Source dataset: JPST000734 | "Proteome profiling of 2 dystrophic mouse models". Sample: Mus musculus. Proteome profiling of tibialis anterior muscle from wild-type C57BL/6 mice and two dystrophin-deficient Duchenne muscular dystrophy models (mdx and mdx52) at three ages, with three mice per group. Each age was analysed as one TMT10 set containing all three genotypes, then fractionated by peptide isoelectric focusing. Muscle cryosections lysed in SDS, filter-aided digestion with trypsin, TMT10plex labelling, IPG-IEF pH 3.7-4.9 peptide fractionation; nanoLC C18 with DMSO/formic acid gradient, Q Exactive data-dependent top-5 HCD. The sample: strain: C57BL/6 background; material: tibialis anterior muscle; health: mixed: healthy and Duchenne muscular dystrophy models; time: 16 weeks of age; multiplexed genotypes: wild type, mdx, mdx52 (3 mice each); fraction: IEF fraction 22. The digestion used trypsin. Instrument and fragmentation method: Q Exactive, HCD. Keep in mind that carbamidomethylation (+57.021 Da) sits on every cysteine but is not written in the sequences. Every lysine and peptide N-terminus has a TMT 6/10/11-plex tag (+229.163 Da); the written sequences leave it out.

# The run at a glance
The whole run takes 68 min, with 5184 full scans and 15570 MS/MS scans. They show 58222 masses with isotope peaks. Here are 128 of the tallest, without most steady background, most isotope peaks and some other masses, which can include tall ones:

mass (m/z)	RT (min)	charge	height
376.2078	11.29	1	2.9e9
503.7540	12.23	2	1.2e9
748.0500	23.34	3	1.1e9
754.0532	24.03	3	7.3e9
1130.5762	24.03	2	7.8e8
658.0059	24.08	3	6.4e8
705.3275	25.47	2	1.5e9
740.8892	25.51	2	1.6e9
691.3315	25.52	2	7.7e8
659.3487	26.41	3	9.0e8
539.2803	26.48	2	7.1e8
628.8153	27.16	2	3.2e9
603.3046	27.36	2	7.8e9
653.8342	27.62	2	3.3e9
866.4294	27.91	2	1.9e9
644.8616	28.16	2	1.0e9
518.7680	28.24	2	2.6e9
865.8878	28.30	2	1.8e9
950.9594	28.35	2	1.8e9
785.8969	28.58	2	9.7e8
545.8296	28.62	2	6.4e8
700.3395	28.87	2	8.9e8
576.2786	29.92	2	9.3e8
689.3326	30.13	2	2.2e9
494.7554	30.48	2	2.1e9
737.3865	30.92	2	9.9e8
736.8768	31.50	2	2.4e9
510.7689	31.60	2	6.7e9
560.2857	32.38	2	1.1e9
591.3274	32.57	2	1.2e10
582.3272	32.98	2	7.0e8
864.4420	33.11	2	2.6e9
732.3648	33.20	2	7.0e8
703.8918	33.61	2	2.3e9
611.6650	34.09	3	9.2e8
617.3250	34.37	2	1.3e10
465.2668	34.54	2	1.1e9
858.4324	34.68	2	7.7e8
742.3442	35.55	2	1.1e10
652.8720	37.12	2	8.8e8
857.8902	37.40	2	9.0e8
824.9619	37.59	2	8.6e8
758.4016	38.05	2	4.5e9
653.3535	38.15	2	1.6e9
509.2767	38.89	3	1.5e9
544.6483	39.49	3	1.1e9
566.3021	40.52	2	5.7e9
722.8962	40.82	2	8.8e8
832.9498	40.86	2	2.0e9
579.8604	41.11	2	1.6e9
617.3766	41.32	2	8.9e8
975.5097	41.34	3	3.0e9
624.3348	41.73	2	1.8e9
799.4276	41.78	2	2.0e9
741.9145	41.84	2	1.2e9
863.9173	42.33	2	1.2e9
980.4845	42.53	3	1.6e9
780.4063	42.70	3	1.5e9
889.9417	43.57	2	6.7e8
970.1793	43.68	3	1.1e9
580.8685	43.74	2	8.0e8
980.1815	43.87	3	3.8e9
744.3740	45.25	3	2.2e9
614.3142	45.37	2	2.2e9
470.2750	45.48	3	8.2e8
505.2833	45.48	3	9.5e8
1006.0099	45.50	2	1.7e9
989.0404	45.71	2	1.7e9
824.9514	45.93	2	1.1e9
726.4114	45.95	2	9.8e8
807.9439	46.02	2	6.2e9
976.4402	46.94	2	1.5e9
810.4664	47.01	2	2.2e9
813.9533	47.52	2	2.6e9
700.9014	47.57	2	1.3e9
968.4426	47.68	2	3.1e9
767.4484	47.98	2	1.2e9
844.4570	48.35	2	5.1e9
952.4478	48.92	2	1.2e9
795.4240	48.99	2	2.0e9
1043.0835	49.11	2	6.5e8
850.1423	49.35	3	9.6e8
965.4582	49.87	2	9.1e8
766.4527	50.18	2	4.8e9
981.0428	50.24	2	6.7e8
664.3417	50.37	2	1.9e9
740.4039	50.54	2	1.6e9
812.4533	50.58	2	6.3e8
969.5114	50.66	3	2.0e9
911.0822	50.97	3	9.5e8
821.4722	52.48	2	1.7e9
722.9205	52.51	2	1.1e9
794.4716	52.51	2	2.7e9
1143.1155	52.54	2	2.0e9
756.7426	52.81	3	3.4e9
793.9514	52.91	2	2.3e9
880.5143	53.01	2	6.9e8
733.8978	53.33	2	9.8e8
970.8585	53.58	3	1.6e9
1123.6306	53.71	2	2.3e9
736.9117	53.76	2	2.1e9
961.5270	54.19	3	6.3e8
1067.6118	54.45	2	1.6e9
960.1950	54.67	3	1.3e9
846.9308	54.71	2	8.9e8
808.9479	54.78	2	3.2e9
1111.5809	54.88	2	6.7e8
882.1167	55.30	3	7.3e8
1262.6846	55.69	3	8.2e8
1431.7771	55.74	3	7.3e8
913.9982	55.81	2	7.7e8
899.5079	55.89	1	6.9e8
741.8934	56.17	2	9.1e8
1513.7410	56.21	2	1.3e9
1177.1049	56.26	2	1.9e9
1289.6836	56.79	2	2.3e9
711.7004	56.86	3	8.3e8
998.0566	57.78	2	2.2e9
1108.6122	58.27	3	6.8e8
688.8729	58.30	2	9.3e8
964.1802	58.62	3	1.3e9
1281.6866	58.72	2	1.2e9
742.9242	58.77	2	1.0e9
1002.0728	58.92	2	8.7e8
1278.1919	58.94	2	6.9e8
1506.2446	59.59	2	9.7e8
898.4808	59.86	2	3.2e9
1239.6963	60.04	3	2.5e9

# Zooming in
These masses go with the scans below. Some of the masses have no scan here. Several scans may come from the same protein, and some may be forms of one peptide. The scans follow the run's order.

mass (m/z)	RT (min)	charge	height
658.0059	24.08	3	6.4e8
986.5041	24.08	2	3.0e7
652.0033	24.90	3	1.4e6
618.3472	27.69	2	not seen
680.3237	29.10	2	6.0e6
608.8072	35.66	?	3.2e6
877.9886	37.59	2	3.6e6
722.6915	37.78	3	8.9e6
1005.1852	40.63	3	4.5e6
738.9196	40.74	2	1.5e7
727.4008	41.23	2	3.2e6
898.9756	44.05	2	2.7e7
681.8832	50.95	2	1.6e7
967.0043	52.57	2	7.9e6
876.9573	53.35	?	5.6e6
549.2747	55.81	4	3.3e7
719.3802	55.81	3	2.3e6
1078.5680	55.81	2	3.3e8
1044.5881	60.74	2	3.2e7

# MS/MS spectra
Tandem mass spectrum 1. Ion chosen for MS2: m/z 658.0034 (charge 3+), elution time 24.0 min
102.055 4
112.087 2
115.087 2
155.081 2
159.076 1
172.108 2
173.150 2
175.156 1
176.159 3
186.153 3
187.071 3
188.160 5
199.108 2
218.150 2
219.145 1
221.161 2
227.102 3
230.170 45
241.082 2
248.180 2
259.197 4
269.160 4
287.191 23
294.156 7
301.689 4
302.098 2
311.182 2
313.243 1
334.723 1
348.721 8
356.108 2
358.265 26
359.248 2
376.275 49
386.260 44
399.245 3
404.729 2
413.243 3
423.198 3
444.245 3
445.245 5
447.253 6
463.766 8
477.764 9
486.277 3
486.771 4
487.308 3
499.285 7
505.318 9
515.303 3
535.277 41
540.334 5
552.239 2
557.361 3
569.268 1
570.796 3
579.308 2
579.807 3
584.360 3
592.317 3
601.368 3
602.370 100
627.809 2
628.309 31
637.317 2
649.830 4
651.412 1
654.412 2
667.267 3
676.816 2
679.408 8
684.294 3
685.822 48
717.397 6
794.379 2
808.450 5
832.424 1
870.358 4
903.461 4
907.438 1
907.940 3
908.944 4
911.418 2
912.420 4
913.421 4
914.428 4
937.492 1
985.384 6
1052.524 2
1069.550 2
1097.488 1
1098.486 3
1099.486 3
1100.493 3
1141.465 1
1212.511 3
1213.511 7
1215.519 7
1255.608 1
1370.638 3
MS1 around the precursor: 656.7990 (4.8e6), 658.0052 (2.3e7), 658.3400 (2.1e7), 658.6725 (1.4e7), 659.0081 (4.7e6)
First choice: GVPGREEDADDPEK
Match confidence: secure
Next best: n/a
Annotation:
- 376.275: y1
- 505.318: y2
- 602.370: y3
- 301.689: y3^2
- 717.397: y4
- 832.424: y5
- 903.461: y6
- 287.191: b1
- 386.260: b2
- 540.334: b4
- 348.721: b5^2
- 413.243: b6^2
- 477.764: b7^2
- 1069.550: b8
- 535.277: b8^2
- 570.796: b9^2
- 1255.608: b10
- 628.309: b10^2
- 1370.638: b11
- 685.822: b11^2
- 359.248: y1-NH3
- 487.308: y2-H2O
- 584.360: y3-H2O
- 679.408: b5-NH3
- 808.450: b6-NH3
- 404.729: b6-NH3^2
- 937.492: b7-NH3
- 1052.524: b8-NH3
- 676.816: b11-H2O^2
- 259.197: a1
- 358.265: a2
- 155.081: int. PG
- 159.076: int. DA-CO
- 187.071: int. DA
- 199.108: int. PE-CO
- 227.102: int. PE
- 302.098: int. DAD
- 311.182: int. PGR
- 569.268: int. PGREE
- 684.294: int. PGREED
- 102.055: imm E
- 112.087: imm R-NH3
- 230.170: intact tag

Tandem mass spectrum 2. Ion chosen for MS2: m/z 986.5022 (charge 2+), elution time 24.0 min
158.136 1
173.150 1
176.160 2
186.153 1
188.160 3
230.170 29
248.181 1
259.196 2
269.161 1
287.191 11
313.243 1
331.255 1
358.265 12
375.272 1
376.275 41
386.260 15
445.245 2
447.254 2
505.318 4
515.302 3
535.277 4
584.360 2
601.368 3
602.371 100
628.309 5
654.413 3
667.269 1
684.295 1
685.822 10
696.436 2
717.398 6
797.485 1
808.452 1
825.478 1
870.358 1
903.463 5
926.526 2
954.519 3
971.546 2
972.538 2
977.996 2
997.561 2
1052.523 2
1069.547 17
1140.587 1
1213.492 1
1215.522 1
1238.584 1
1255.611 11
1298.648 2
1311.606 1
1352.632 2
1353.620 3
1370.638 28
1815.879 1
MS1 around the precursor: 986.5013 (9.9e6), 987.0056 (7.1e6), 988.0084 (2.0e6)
Same neutral mass as scan 1, in a different charge state and at about the same time. Shared peaks include that scan's b10^2, b11, b11^2, y1, y2, y3, y4 and y6.
First choice: GVPGREEDADDPEK
Match confidence: secure
Next best: n/a
Annotation:
- 376.275: y1
- 505.318: y2
- 602.371: y3
- 717.398: y4
- 903.463: y6
- 287.191: b1
- 386.260: b2
- 696.436: b5
- 825.478: b6
- 954.519: b7
- 1069.547: b8
- 535.277: b8^2
- 1140.587: b9
- 1255.611: b10
- 628.309: b10^2
- 1370.638: b11
- 685.822: b11^2
- 584.360: y3-H2O
- 808.452: b6-NH3
- 1052.523: b8-NH3
- 1238.584: b10-NH3
- 1352.632: b11-H2O
- 1353.620: b11-NH3
- 259.196: a1
- 358.265: a2
- 797.485: a6
- 926.526: a7
- 977.996: parent-NH3^2
- 684.295: int. PGREED
- 230.170: intact tag

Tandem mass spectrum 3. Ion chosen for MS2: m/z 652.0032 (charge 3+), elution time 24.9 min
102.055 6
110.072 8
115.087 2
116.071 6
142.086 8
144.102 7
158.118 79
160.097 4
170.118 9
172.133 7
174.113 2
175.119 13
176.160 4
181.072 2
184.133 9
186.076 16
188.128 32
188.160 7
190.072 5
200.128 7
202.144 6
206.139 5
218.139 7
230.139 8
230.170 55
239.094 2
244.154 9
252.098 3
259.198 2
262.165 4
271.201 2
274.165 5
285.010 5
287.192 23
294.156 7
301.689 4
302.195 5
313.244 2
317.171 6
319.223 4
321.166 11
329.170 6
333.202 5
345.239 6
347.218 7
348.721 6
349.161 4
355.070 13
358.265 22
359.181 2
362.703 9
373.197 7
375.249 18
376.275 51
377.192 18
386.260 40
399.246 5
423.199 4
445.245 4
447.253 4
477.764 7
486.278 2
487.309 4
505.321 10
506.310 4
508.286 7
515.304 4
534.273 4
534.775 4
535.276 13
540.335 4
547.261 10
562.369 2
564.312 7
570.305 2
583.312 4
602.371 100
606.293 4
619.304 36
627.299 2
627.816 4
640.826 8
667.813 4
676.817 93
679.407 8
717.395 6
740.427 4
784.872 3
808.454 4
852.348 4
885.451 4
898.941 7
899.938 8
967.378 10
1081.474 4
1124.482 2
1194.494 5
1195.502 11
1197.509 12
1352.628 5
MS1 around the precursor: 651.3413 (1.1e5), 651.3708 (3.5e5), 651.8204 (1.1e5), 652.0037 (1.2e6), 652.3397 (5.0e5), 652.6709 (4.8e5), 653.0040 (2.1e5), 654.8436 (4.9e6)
Compared with scan 1, the neutral mass is about 18.00 Da lighter. Recurring here: that scan's b5^2, b7^2, b8^2, y1, y2, y3, y3^2 and y4. Shifted by that mass, divided by the ion's charge: that scan's b10^2 to 619.304, b11 to 1352.628, b11^2 to 676.817, y6 to 885.451.
First choice: GVPGREEDAD(-h2o)DPEK
Match confidence: probable
Next best: n/a
Annotation:
- 376.275: y1
- 505.321: y2
- 602.371: y3
- 301.689: y3^2
- 717.395: y4
- 885.451: y6
- 784.872: y12^2
- 287.192: b1
- 386.260: b2
- 540.335: b4
- 348.721: b5^2
- 477.764: b7^2
- 535.276: b8^2
- 619.304: b10^2
- 1352.628: b11
- 676.817: b11^2
- 487.309: y2-H2O
- 244.154: y2-H2O^2
- 679.407: b5-NH3
- 808.454: b6-NH3
- 667.813: b11-H2O^2
- 259.198: a1
- 358.265: a2
- 102.055: imm E
- 230.170: intact tag

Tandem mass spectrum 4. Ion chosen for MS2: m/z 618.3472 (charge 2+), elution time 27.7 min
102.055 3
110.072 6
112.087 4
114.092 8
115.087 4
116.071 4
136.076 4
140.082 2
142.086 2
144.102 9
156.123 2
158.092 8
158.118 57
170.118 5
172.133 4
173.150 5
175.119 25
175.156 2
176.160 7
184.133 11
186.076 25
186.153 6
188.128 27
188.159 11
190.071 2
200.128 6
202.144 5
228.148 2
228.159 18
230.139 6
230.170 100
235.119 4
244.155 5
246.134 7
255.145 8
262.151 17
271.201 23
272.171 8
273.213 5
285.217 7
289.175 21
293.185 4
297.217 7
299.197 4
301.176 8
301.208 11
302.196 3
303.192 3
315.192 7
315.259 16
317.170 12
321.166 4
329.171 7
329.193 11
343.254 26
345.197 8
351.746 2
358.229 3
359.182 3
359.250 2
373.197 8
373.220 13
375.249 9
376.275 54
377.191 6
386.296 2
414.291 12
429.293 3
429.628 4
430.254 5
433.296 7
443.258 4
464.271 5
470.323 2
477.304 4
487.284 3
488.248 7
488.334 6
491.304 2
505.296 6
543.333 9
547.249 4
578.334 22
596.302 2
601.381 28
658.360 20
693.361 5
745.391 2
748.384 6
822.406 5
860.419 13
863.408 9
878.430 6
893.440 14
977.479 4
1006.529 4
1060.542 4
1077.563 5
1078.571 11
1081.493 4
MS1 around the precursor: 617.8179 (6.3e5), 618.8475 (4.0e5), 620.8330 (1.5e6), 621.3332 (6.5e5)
First choice: LAEDSDK
Match confidence: secure
Next best: n/a
Annotation:
- 376.275: y1
- 491.304: y2
- 578.334: y3
- 693.361: y4
- 822.406: y5
- 893.440: y6
- 343.254: b1
- 414.291: b2
- 543.333: b3
- 658.360: b4
- 745.391: b5
- 860.419: b6
- 359.250: y1-NH3
- 315.259: a1
- 386.296: a2
- 102.055: imm E
- 230.170: intact tag

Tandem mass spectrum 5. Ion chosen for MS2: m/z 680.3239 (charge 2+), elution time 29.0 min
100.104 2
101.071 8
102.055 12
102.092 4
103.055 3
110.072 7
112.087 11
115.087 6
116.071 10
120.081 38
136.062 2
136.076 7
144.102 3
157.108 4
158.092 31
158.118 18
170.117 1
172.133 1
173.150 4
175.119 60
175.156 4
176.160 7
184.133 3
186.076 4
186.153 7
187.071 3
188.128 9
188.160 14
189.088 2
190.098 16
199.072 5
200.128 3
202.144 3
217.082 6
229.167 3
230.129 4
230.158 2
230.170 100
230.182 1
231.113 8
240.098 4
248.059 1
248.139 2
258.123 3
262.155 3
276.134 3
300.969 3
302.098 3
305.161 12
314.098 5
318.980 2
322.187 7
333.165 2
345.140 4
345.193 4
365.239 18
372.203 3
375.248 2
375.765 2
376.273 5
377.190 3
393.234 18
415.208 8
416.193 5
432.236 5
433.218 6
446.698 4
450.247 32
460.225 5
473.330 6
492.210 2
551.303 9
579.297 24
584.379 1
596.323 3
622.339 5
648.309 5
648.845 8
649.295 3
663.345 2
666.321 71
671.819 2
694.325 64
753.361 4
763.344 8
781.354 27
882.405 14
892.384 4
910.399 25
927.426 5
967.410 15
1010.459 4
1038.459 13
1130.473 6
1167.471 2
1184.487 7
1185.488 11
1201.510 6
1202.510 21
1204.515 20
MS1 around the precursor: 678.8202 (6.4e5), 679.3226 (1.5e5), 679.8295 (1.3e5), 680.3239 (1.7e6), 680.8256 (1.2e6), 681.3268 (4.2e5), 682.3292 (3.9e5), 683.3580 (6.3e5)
First choice: YGEDSEQFR
Match confidence: secure
Next best: n/a
Annotation:
- 175.119: y1
- 322.187: y2
- 666.321: y5
- 967.410: y8
- 393.234: b1
- 579.297: b3
- 694.325: b4
- 781.354: b5
- 910.399: b6
- 1038.459: b7
- 157.108: y1-H2O
- 158.092: y1-NH3
- 305.161: y2-NH3
- 432.236: y3-H2O
- 433.218: y3-NH3
- 648.309: y5-H2O
- 649.295: y5-NH3
- 763.344: b5-H2O
- 892.384: b6-H2O
- 365.239: a1
- 551.303: a3
- 753.361: a5
- 882.405: a6
- 1010.459: a7
- 187.071: int. GE
- 189.088: int. SE-CO
- 199.072: int. SE-H2O
- 217.082: int. SE
- 248.139: int. QF-CO
- 276.134: int. QF
- 302.098: int. GED
- 345.140: int. SEQ
- 492.210: int. SEQF
- 101.071: imm Q
- 102.055: imm E
- 112.087: imm R-NH3
- 120.081: imm F
- 136.076: imm Y
- 230.170: intact tag

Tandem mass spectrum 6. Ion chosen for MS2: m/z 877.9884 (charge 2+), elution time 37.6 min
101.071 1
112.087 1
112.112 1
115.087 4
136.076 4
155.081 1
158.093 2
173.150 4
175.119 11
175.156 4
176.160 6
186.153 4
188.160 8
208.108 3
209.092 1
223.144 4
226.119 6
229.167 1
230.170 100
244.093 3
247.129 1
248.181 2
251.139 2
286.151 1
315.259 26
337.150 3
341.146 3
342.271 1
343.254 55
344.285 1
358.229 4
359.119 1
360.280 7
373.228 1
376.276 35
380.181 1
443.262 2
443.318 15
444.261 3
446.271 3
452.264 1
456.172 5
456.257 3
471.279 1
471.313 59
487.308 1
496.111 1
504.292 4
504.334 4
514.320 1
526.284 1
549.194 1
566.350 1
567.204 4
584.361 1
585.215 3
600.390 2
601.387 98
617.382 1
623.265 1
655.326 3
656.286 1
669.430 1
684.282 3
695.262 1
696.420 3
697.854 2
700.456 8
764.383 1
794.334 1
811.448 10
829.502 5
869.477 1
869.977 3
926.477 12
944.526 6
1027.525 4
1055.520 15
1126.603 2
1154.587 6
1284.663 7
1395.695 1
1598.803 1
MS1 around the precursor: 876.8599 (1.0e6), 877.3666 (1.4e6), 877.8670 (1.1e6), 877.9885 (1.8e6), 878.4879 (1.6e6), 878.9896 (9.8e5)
First choice: LQPQDDEVPQK
Match confidence: secure
Next best: n/a
Annotation:
- 376.276: y1
- 504.334: y2
- 601.387: y3
- 700.456: y4
- 829.502: y5
- 944.526: y6
- 1284.663: y9
- 343.254: b1
- 471.313: b2
- 696.420: b4
- 811.448: b5
- 926.477: b6
- 1055.520: b7
- 1154.587: b8
- 487.308: y2-NH3
- 584.361: y3-NH3
- 1395.695: y10-NH3
- 697.854: y10-H2O^2
- 315.259: a1
- 443.318: a2
- 1027.525: a7
- 869.477: parent-NH3^2
- 226.119: int. QP
- 244.093: int. QD
- 341.146: int. PQD
- 359.119: int. QDD
- 456.172: int. PQDD
- 585.215: int. PQDDE
- 684.282: int. PQDDEV
- 101.071: imm Q
- 230.170: intact tag

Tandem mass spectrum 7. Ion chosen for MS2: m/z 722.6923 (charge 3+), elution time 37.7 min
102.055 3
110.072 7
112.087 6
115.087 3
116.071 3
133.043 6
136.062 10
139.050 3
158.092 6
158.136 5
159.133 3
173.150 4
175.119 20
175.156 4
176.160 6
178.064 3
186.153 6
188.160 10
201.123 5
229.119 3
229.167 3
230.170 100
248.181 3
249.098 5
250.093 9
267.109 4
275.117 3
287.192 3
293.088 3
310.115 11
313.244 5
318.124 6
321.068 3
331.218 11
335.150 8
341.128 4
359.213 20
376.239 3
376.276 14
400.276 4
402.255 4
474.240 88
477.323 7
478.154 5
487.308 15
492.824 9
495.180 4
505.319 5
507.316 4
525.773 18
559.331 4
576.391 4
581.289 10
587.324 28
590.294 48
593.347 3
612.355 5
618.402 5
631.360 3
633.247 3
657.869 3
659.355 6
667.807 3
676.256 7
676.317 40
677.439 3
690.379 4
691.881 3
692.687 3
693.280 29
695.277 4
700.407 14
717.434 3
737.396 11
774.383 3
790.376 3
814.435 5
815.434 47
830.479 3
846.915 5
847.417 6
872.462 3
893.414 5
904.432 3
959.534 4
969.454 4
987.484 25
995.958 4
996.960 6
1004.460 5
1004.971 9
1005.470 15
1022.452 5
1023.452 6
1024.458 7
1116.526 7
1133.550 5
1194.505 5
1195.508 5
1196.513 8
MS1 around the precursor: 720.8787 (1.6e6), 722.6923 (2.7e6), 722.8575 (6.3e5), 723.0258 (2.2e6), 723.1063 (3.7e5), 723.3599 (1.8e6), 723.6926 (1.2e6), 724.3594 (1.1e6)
First choice: EDILDGDEKPTCCR
Match confidence: secure
Next best: n/a
Annotation:
- 175.119: y1
- 335.150: y2
- 495.180: y3
- 693.280: y5
- 525.773: y6^2
- 590.294: y7^2
- 676.317: y9^2
- 790.376: y11^2
- 846.915: y12^2
- 904.432: y13^2
- 359.213: b1
- 474.240: b2
- 587.324: b3
- 700.407: b4
- 815.434: b5
- 872.462: b6
- 987.484: b7
- 1116.526: b8
- 737.396: b9^2
- 158.092: y1-NH3
- 318.124: y2-NH3
- 478.154: y3-NH3
- 676.256: y5-NH3
- 581.289: y7-H2O^2
- 667.807: y9-NH3^2
- 331.218: a1
- 559.331: a3
- 201.123: int. DI-CO
- 229.119: int. DI
- 321.068: int. CC
- 487.308: int. EK
- 659.355: int. GDEK
- 102.055: imm E
- 112.087: imm R-NH3
- 133.043: imm C(cam)
- 230.170: intact tag
- 847.417: y12^2 iso1

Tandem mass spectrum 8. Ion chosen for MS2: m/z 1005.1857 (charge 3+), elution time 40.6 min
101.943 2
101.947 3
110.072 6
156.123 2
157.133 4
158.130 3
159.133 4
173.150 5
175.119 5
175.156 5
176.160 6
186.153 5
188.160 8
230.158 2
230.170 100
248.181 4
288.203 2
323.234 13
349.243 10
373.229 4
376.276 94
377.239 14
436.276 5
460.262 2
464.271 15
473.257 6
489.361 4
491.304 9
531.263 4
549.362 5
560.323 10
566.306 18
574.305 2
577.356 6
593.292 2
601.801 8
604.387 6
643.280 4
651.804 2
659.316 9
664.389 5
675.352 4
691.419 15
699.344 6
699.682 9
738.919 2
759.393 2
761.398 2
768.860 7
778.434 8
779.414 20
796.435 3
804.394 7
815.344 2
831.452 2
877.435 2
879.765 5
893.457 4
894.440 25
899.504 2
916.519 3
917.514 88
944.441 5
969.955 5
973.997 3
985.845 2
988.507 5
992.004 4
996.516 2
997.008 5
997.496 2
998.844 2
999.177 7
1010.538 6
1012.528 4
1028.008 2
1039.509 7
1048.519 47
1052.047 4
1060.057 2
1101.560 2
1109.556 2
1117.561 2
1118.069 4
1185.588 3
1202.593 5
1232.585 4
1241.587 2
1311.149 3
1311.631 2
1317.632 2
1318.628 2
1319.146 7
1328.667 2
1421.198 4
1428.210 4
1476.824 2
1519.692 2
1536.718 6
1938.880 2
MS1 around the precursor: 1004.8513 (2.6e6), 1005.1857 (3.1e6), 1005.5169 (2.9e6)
First choice: FSLSDDQNERDSKDPESLDK selected as M+1
Match confidence: secure
Next best: n/a
Annotation:
- 376.276: y1
- 491.304: y2
- 604.387: y3
- 691.419: y4
- 917.514: y6
- 1476.824: y9
- 738.919: y9^2
- 796.435: y10^2
- 1060.057: y14^2
- 1117.561: y15^2
- 377.239: b1
- 464.271: b2
- 577.356: b3
- 664.389: b4
- 779.414: b5
- 894.440: b6
- 1536.718: b11
- 768.860: b11^2
- 1048.519: b14^2
- 1319.146: b19^2
- 899.504: y6-H2O
- 761.398: b5-H2O
- 1519.692: b11-NH3
- 1039.509: b14-H2O^2
- 349.243: a1
- 436.276: a2
- 549.362: a3
- 998.844: parent-H2O^3
- 999.177: parent-NH3^3
- 560.323: int. DSK
- 675.352: int. DSKD
- 230.170: intact tag
- 1118.069: y15^2 iso1

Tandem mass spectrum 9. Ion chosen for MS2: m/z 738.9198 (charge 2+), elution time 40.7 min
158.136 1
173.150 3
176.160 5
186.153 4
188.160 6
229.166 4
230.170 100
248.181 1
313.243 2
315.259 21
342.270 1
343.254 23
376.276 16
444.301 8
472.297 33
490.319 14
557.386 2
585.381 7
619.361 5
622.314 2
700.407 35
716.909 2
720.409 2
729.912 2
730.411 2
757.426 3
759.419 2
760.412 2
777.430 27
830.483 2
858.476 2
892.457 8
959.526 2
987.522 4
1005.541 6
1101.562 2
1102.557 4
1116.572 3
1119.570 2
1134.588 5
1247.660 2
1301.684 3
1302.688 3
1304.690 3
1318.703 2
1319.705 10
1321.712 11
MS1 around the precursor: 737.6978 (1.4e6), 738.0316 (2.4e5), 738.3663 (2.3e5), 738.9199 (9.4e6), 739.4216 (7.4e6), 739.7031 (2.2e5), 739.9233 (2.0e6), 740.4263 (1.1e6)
First choice: IELDGTENK
Match confidence: probable
Next best: LELDGTENK [outside chance]
These differ only by I and L, which have the same mass.
Annotation (best match):
- 376.276: y1
- 490.319: y2
- 619.361: y3
- 720.409: y4
- 777.430: y5
- 892.457: y6
- 1005.541: y7
- 1134.588: y8
- 343.254: b1
- 472.297: b2
- 585.381: b3
- 700.407: b4
- 757.426: b5
- 858.476: b6
- 987.522: b7
- 1101.562: b8
- 759.419: y5-H2O
- 1116.572: y8-H2O
- 315.259: a1
- 444.301: a2
- 557.386: a3
- 830.483: a6
- 959.526: a7
- 729.912: parent-H2O^2
- 730.411: parent-NH3^2
- 230.170: intact tag

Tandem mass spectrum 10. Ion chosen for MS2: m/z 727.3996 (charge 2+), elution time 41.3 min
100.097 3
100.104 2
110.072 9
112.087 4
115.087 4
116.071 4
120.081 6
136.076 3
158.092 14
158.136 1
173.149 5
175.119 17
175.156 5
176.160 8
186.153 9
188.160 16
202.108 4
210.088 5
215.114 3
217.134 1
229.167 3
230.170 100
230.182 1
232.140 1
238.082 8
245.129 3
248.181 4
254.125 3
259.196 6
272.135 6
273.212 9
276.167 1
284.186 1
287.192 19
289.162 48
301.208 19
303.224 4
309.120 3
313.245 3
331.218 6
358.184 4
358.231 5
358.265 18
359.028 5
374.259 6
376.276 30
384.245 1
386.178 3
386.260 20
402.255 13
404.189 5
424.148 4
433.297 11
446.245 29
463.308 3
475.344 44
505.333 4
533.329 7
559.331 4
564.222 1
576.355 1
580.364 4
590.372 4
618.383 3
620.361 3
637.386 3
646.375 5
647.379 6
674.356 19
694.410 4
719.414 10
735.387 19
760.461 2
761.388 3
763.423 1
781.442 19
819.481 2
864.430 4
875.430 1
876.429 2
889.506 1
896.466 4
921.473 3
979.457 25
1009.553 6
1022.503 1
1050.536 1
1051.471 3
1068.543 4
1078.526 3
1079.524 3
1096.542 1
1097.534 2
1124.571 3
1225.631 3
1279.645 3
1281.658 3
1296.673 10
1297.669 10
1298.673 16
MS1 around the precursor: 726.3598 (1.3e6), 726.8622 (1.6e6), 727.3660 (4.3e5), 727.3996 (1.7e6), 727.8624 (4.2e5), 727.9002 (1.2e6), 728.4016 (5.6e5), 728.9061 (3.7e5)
First choice: GVFSDEDVK
Match confidence: secure
Next best: n/a
Annotation:
- 376.276: y1
- 475.344: y2
- 590.372: y3
- 719.414: y4
- 921.473: y6
- 1068.543: y7
- 287.192: b1
- 386.260: b2
- 533.329: b3
- 620.361: b4
- 735.387: b5
- 864.430: b6
- 979.457: b7
- 1078.526: b8
- 1050.536: y7-H2O
- 259.196: a1
- 358.265: a2
- 505.333: a3
- 120.081: imm F
- 230.170: intact tag
- 1079.524: b8 iso1

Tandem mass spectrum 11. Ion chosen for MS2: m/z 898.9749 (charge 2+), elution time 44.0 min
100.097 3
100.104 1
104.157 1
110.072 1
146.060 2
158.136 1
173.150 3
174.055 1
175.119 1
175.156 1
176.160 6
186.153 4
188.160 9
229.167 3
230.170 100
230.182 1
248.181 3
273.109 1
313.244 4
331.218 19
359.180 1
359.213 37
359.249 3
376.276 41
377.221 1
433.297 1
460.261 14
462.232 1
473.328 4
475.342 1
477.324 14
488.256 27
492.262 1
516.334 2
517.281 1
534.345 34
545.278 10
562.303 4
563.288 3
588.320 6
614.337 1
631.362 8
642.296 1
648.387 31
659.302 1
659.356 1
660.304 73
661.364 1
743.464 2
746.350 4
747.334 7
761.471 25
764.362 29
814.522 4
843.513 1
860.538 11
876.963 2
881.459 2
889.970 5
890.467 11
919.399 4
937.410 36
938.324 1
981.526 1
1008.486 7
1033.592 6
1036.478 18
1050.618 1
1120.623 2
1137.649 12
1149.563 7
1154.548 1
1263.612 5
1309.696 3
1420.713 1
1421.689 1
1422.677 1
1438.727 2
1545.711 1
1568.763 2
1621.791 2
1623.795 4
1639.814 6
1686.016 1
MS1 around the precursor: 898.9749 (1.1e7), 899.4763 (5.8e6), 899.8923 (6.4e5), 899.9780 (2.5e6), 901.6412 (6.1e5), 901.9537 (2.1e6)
First choice: EEGDSW(kyn)VLNGTK
Match confidence: probable
Next best: n/a
Annotation:
- 376.276: y1
- 477.324: y2
- 534.345: y3
- 648.387: y4
- 761.471: y5
- 860.538: y6
- 1050.618: y7
- 1137.649: y8
- 1309.696: y10
- 1438.727: y11
- 359.213: b1
- 488.256: b2
- 545.278: b3
- 660.304: b4
- 747.334: b5
- 937.410: b6
- 1036.478: b7
- 1149.563: b8
- 1263.612: b9
- 359.249: y1-NH3
- 516.334: y3-H2O
- 631.362: y4-NH3
- 743.464: y5-H2O
- 843.513: y6-NH3
- 1033.592: y7-NH3
- 1120.623: y8-NH3
- 642.296: b4-H2O
- 919.399: b6-H2O
- 331.218: a1
- 460.261: a2
- 517.281: a3
- 1008.486: a7
- 889.970: parent-H2O^2
- 890.467: parent-NH3^2
- 230.170: intact tag

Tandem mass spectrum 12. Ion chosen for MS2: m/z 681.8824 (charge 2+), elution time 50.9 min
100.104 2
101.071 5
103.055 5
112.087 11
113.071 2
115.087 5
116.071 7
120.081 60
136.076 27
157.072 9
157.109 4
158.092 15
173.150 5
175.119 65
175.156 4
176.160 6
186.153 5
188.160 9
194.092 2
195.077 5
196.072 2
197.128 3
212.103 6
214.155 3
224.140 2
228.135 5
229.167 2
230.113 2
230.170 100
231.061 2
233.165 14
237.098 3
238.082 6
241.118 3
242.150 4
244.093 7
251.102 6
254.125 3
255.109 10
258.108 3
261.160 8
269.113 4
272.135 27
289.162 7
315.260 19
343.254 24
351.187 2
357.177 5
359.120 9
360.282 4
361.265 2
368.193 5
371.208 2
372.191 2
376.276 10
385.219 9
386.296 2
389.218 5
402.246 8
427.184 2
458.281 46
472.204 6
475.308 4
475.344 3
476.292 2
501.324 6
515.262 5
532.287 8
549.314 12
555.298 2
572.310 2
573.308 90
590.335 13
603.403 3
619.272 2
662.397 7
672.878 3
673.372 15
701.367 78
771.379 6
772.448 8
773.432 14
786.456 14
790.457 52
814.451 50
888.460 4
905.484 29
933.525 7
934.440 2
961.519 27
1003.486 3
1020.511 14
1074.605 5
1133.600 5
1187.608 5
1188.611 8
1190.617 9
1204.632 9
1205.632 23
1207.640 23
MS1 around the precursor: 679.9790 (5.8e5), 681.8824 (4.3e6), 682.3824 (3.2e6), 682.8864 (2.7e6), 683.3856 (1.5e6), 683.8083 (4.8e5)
First choice: LDDQIFLNR
Match confidence: secure
Next best: n/a
Annotation:
- 175.119: y1
- 289.162: y2
- 402.246: y3
- 549.314: y4
- 662.397: y5
- 790.457: y6
- 905.484: y7
- 1020.511: y8
- 343.254: b1
- 458.281: b2
- 573.308: b3
- 701.367: b4
- 814.451: b5
- 961.519: b6
- 1074.605: b7
- 157.109: y1-H2O
- 158.092: y1-NH3
- 272.135: y2-NH3
- 385.219: y3-NH3
- 532.287: y4-NH3
- 773.432: y6-NH3
- 888.460: y7-NH3
- 1003.486: y8-NH3
- 555.298: b3-H2O
- 315.260: a1
- 786.456: a5
- 933.525: a6
- 672.878: parent-H2O^2
- 673.372: parent-NH3^2
- 214.155: int. QI-CO
- 228.135: int. LN
- 231.061: int. DD
- 233.165: int. IF-CO
- 242.150: int. QI
- 244.093: int. DQ
- 261.160: int. IF
- 357.177: int. DQI
- 359.120: int. DDQ
- 389.218: int. QIF
- 472.204: int. DDQI
- 101.071: imm Q
- 112.087: imm R-NH3
- 120.081: imm F
- 230.170: intact tag

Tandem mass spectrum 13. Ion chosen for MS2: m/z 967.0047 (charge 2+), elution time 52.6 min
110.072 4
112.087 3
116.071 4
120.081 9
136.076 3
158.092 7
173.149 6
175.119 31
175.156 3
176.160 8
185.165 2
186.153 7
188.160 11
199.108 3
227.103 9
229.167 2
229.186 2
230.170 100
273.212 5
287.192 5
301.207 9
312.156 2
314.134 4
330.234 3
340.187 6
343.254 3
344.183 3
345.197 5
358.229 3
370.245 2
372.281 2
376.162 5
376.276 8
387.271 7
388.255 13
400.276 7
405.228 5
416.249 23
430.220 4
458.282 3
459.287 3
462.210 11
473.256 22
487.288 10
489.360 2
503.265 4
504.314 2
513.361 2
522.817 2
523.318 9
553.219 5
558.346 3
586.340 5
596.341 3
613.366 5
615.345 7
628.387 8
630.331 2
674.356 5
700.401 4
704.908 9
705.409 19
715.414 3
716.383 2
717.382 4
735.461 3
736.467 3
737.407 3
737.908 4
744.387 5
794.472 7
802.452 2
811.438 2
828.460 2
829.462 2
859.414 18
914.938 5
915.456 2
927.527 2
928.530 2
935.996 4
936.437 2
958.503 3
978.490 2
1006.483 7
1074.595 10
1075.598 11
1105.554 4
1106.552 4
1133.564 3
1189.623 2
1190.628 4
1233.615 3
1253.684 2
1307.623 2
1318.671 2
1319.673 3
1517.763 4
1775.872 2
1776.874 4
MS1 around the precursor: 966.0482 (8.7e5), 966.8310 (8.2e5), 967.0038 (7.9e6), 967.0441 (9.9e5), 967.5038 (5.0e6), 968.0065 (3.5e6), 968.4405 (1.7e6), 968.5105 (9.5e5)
First choice: WAQEDFVQSPELVR
Match confidence: secure
Next best: n/a
Annotation:
- 175.119: y1
- 387.271: y3
- 613.366: y5
- 700.401: y6
- 828.460: y7
- 927.527: y8
- 1074.595: y9
- 1189.623: y10
- 1318.671: y11
- 1517.763: y13
- 416.249: b1
- 487.288: b2
- 615.345: b3
- 744.387: b4
- 859.414: b5
- 1006.483: b6
- 1105.554: b7
- 1233.615: b8
- 158.092: y1-NH3
- 370.245: y3-NH3
- 596.341: y5-NH3
- 811.438: y7-NH3
- 388.255: a1
- 978.490: a6
- 314.134: int. SPE
- 340.187: int. PEL
- 112.087: imm R-NH3
- 120.081: imm F
- 230.170: intact tag
- 928.530: y8 iso1
- 1075.598: y9 iso1
- 1106.552: b7 iso1
- 1319.673: y11 iso1

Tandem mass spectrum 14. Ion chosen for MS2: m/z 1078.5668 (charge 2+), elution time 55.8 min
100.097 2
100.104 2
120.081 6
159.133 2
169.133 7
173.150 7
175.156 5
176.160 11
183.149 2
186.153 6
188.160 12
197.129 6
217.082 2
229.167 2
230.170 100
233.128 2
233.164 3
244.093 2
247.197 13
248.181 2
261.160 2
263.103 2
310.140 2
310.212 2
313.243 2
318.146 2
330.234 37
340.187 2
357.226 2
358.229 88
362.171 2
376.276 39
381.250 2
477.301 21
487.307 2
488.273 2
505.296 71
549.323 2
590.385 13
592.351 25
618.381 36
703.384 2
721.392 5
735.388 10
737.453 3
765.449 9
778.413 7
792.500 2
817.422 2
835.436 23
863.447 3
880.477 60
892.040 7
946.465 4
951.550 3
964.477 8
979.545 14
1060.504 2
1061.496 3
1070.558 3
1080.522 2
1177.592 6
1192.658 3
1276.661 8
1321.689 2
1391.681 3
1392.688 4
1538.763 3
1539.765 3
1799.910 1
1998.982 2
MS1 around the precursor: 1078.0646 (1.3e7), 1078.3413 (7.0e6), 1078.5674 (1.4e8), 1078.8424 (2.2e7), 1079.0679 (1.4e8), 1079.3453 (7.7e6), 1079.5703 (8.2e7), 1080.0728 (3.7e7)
First choice: QFIFDVVNEGGESEK
Match confidence: secure
Next best: n/a
Annotation:
- 376.276: y1
- 592.351: y3
- 721.392: y4
- 778.413: y5
- 835.436: y6
- 964.477: y7
- 1177.592: y9
- 1276.661: y10
- 1391.681: y11
- 1538.763: y12
- 358.229: b1
- 505.296: b2
- 618.381: b3
- 765.449: b4
- 880.477: b5
- 979.545: b6
- 1192.658: b8
- 1321.689: b9
- 487.307: y2-H2O
- 703.384: y4-H2O
- 817.422: y6-H2O
- 946.465: y7-H2O
- 1060.504: y8-H2O
- 1061.496: y8-NH3
- 488.273: b2-NH3
- 863.447: b5-NH3
- 330.234: a1
- 477.301: a2
- 590.385: a3
- 737.453: a4
- 951.550: a6
- 217.082: int. ES
- 233.164: int. FI-CO
- 244.093: int. NE
- 261.160: int. FI
- 263.103: int. FD
- 362.171: int. FDV
- 120.081: imm F
- 230.170: intact tag
- 1392.688: y11 iso1
- 1539.765: y12 iso1

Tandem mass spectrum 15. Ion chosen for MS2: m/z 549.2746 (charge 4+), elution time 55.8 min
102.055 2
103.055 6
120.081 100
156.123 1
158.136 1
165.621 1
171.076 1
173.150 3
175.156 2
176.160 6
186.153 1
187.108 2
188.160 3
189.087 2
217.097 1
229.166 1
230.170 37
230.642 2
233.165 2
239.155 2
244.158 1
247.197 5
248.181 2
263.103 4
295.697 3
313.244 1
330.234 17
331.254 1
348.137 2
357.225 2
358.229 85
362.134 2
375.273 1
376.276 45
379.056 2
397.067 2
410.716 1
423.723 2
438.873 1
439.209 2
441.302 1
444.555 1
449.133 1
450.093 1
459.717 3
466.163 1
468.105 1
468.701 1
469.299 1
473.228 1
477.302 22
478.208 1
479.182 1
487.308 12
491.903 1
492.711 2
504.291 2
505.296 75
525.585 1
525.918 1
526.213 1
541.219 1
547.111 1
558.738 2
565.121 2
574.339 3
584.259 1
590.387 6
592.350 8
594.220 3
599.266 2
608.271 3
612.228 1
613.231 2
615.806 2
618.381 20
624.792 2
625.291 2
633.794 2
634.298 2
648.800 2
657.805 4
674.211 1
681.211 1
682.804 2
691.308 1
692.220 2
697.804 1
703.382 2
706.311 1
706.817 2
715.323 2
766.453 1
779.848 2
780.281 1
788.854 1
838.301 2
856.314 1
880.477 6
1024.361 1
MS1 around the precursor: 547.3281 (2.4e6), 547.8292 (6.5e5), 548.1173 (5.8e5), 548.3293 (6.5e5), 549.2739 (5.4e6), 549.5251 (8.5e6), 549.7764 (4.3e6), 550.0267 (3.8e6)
Compared with scan 14, this peptide measures about 37.95 Da heavier. Recurring here: scan 14's b1, b2, b3, b5, y1 and y3.
First choice: QFIFDVVNEGGESEK + a calcium ion in place of two protons (+37.947 Da) (site open)
Match confidence: probable
Next best: n/a
Annotation:
- 376.276: y1
- 592.350: y3
- 558.738: y8^2
- 608.271: y9^2
- 657.805: y10^2
- 715.323: y11^2
- 788.854: y12^2
- 358.229: b1
- 505.296: b2
- 618.381: b3
- 880.477: b5
- 487.308: y2-H2O
- 244.158: y2-H2O^2
- 574.339: y3-H2O
- 703.382: y4-H2O
- 492.711: y7-H2O^2
- 599.266: y9-H2O^2
- 648.800: y10-H2O^2
- 706.311: y11-H2O^2
- 779.848: y12-H2O^2
- 330.234: a1
- 477.302: a2
- 590.387: a3
- 263.103: int. FD
- 102.055: imm E
- 120.081: imm F
- 230.170: intact tag
- 706.817: y11-H2O^2 iso1

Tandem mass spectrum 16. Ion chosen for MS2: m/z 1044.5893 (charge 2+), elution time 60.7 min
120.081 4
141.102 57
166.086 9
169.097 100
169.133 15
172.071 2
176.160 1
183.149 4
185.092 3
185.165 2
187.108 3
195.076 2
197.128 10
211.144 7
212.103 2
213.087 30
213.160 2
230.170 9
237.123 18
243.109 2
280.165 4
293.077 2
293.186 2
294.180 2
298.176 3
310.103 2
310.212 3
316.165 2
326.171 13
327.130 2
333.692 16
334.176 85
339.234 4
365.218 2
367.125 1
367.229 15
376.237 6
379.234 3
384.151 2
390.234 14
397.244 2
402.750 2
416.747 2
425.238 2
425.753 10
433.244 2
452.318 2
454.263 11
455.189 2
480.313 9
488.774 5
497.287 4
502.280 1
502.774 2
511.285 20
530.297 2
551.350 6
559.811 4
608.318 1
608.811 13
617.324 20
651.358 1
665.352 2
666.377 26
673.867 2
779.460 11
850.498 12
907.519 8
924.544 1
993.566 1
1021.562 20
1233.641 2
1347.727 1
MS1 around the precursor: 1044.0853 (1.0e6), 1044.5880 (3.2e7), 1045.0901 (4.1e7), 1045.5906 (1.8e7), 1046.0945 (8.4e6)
First choice: HIADLAGNPDLVLPVPAF
Match confidence: secure
Next best: n/a
Annotation:
- 166.086: y1
- 237.123: y2
- 334.176: y3
- 433.244: y4
- 530.297: y5
- 367.229: b1
- 480.313: b2
- 551.350: b3
- 666.377: b4
- 779.460: b5
- 850.498: b6
- 907.519: b7
- 1021.562: b8
- 559.811: b9^2
- 1233.641: b10
- 617.324: b10^2
- 673.867: b11^2
- 316.165: y3-H2O
- 608.318: b10-H2O^2
- 608.811: b10-NH3^2
- 665.352: b11-NH3^2
- 339.234: a1
- 452.318: a2
- 993.566: a8
- 141.102: int. PA-CO
- 169.097: int. PA
- 169.133: int. PV-CO
- 172.071: int. GN
- 183.149: int. LP-CO
- 185.092: int. PD-CO
- 185.165: int. LV-CO
- 197.128: int. PV
- 211.144: int. LP
- 212.103: int. NP
- 213.087: int. PD
- 213.160: int. LV
- 243.109: int. AGN
- 294.180: int. PVP
- 310.212: int. VLP
- 326.171: int. PDL
- 327.130: int. NPD
- 365.218: int. PVPA
- 384.151: int. GNPD
- 425.238: int. PDLV
- 120.081: imm F
- 230.170: intact tag

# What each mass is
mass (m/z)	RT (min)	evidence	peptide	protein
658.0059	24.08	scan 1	GVPGREEDADDPEK	Ryr1
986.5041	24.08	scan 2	GVPGREEDADDPEK	Ryr1
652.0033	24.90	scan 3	GVPGREEDAD(-h2o)DPEK	Ryr1
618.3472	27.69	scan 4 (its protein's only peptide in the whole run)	LAEDSDK	As3mt (rests on one peptide)
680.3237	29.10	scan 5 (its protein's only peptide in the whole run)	YGEDSEQFR	Atp6ap2 (rests on one peptide)
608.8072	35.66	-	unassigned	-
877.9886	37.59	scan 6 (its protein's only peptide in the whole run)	LQPQDDEVPQK	Rnmt (rests on one peptide)
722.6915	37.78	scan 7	EDILDGDEKPTCCR	Usp2
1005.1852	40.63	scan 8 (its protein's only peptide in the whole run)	FSLSDDQNERDSKDPESLDK selected as M+1	Map4 (rests on one peptide)
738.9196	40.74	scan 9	IELDGTENK	Eno3 (or a close relative)
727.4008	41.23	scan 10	GVFSDEDVK	Ryr1
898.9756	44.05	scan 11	EEGDSW(kyn)VLNGTK	Acads
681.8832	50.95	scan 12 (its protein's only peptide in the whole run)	LDDQIFLNR	Rptor (rests on one peptide)
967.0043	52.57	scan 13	WAQEDFVQSPELVR	Ryr1
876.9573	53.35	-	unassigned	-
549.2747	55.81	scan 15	QFIFDVVNEGGESEK plus a calcium ion in place of two protons (+37.947 Da), site not determined	Ryr1
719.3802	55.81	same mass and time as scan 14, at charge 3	QFIFDVVNEGGESEK	Ryr1
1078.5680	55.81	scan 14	QFIFDVVNEGGESEK	Ryr1
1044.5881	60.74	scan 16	HIADLAGNPDLVLPVPAF	Eno3

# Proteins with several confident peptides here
- Scans 1, 2, 3, 10, 13, 14 and 15: 4 peptides of Ryanodine receptor 1 (Ryr1, E9PZQ0). These scans cover residues 1854-1862, 2106-2119, 3579-3592 and 4219-4233 of its 5035 residues.
- Scans 9 and 16: 2 peptides of Beta-enolase (Eno3, P21550). These scans cover residues 95-103 and 133-150 of its 434 residues. 1 of the peptides could also come from a close relative.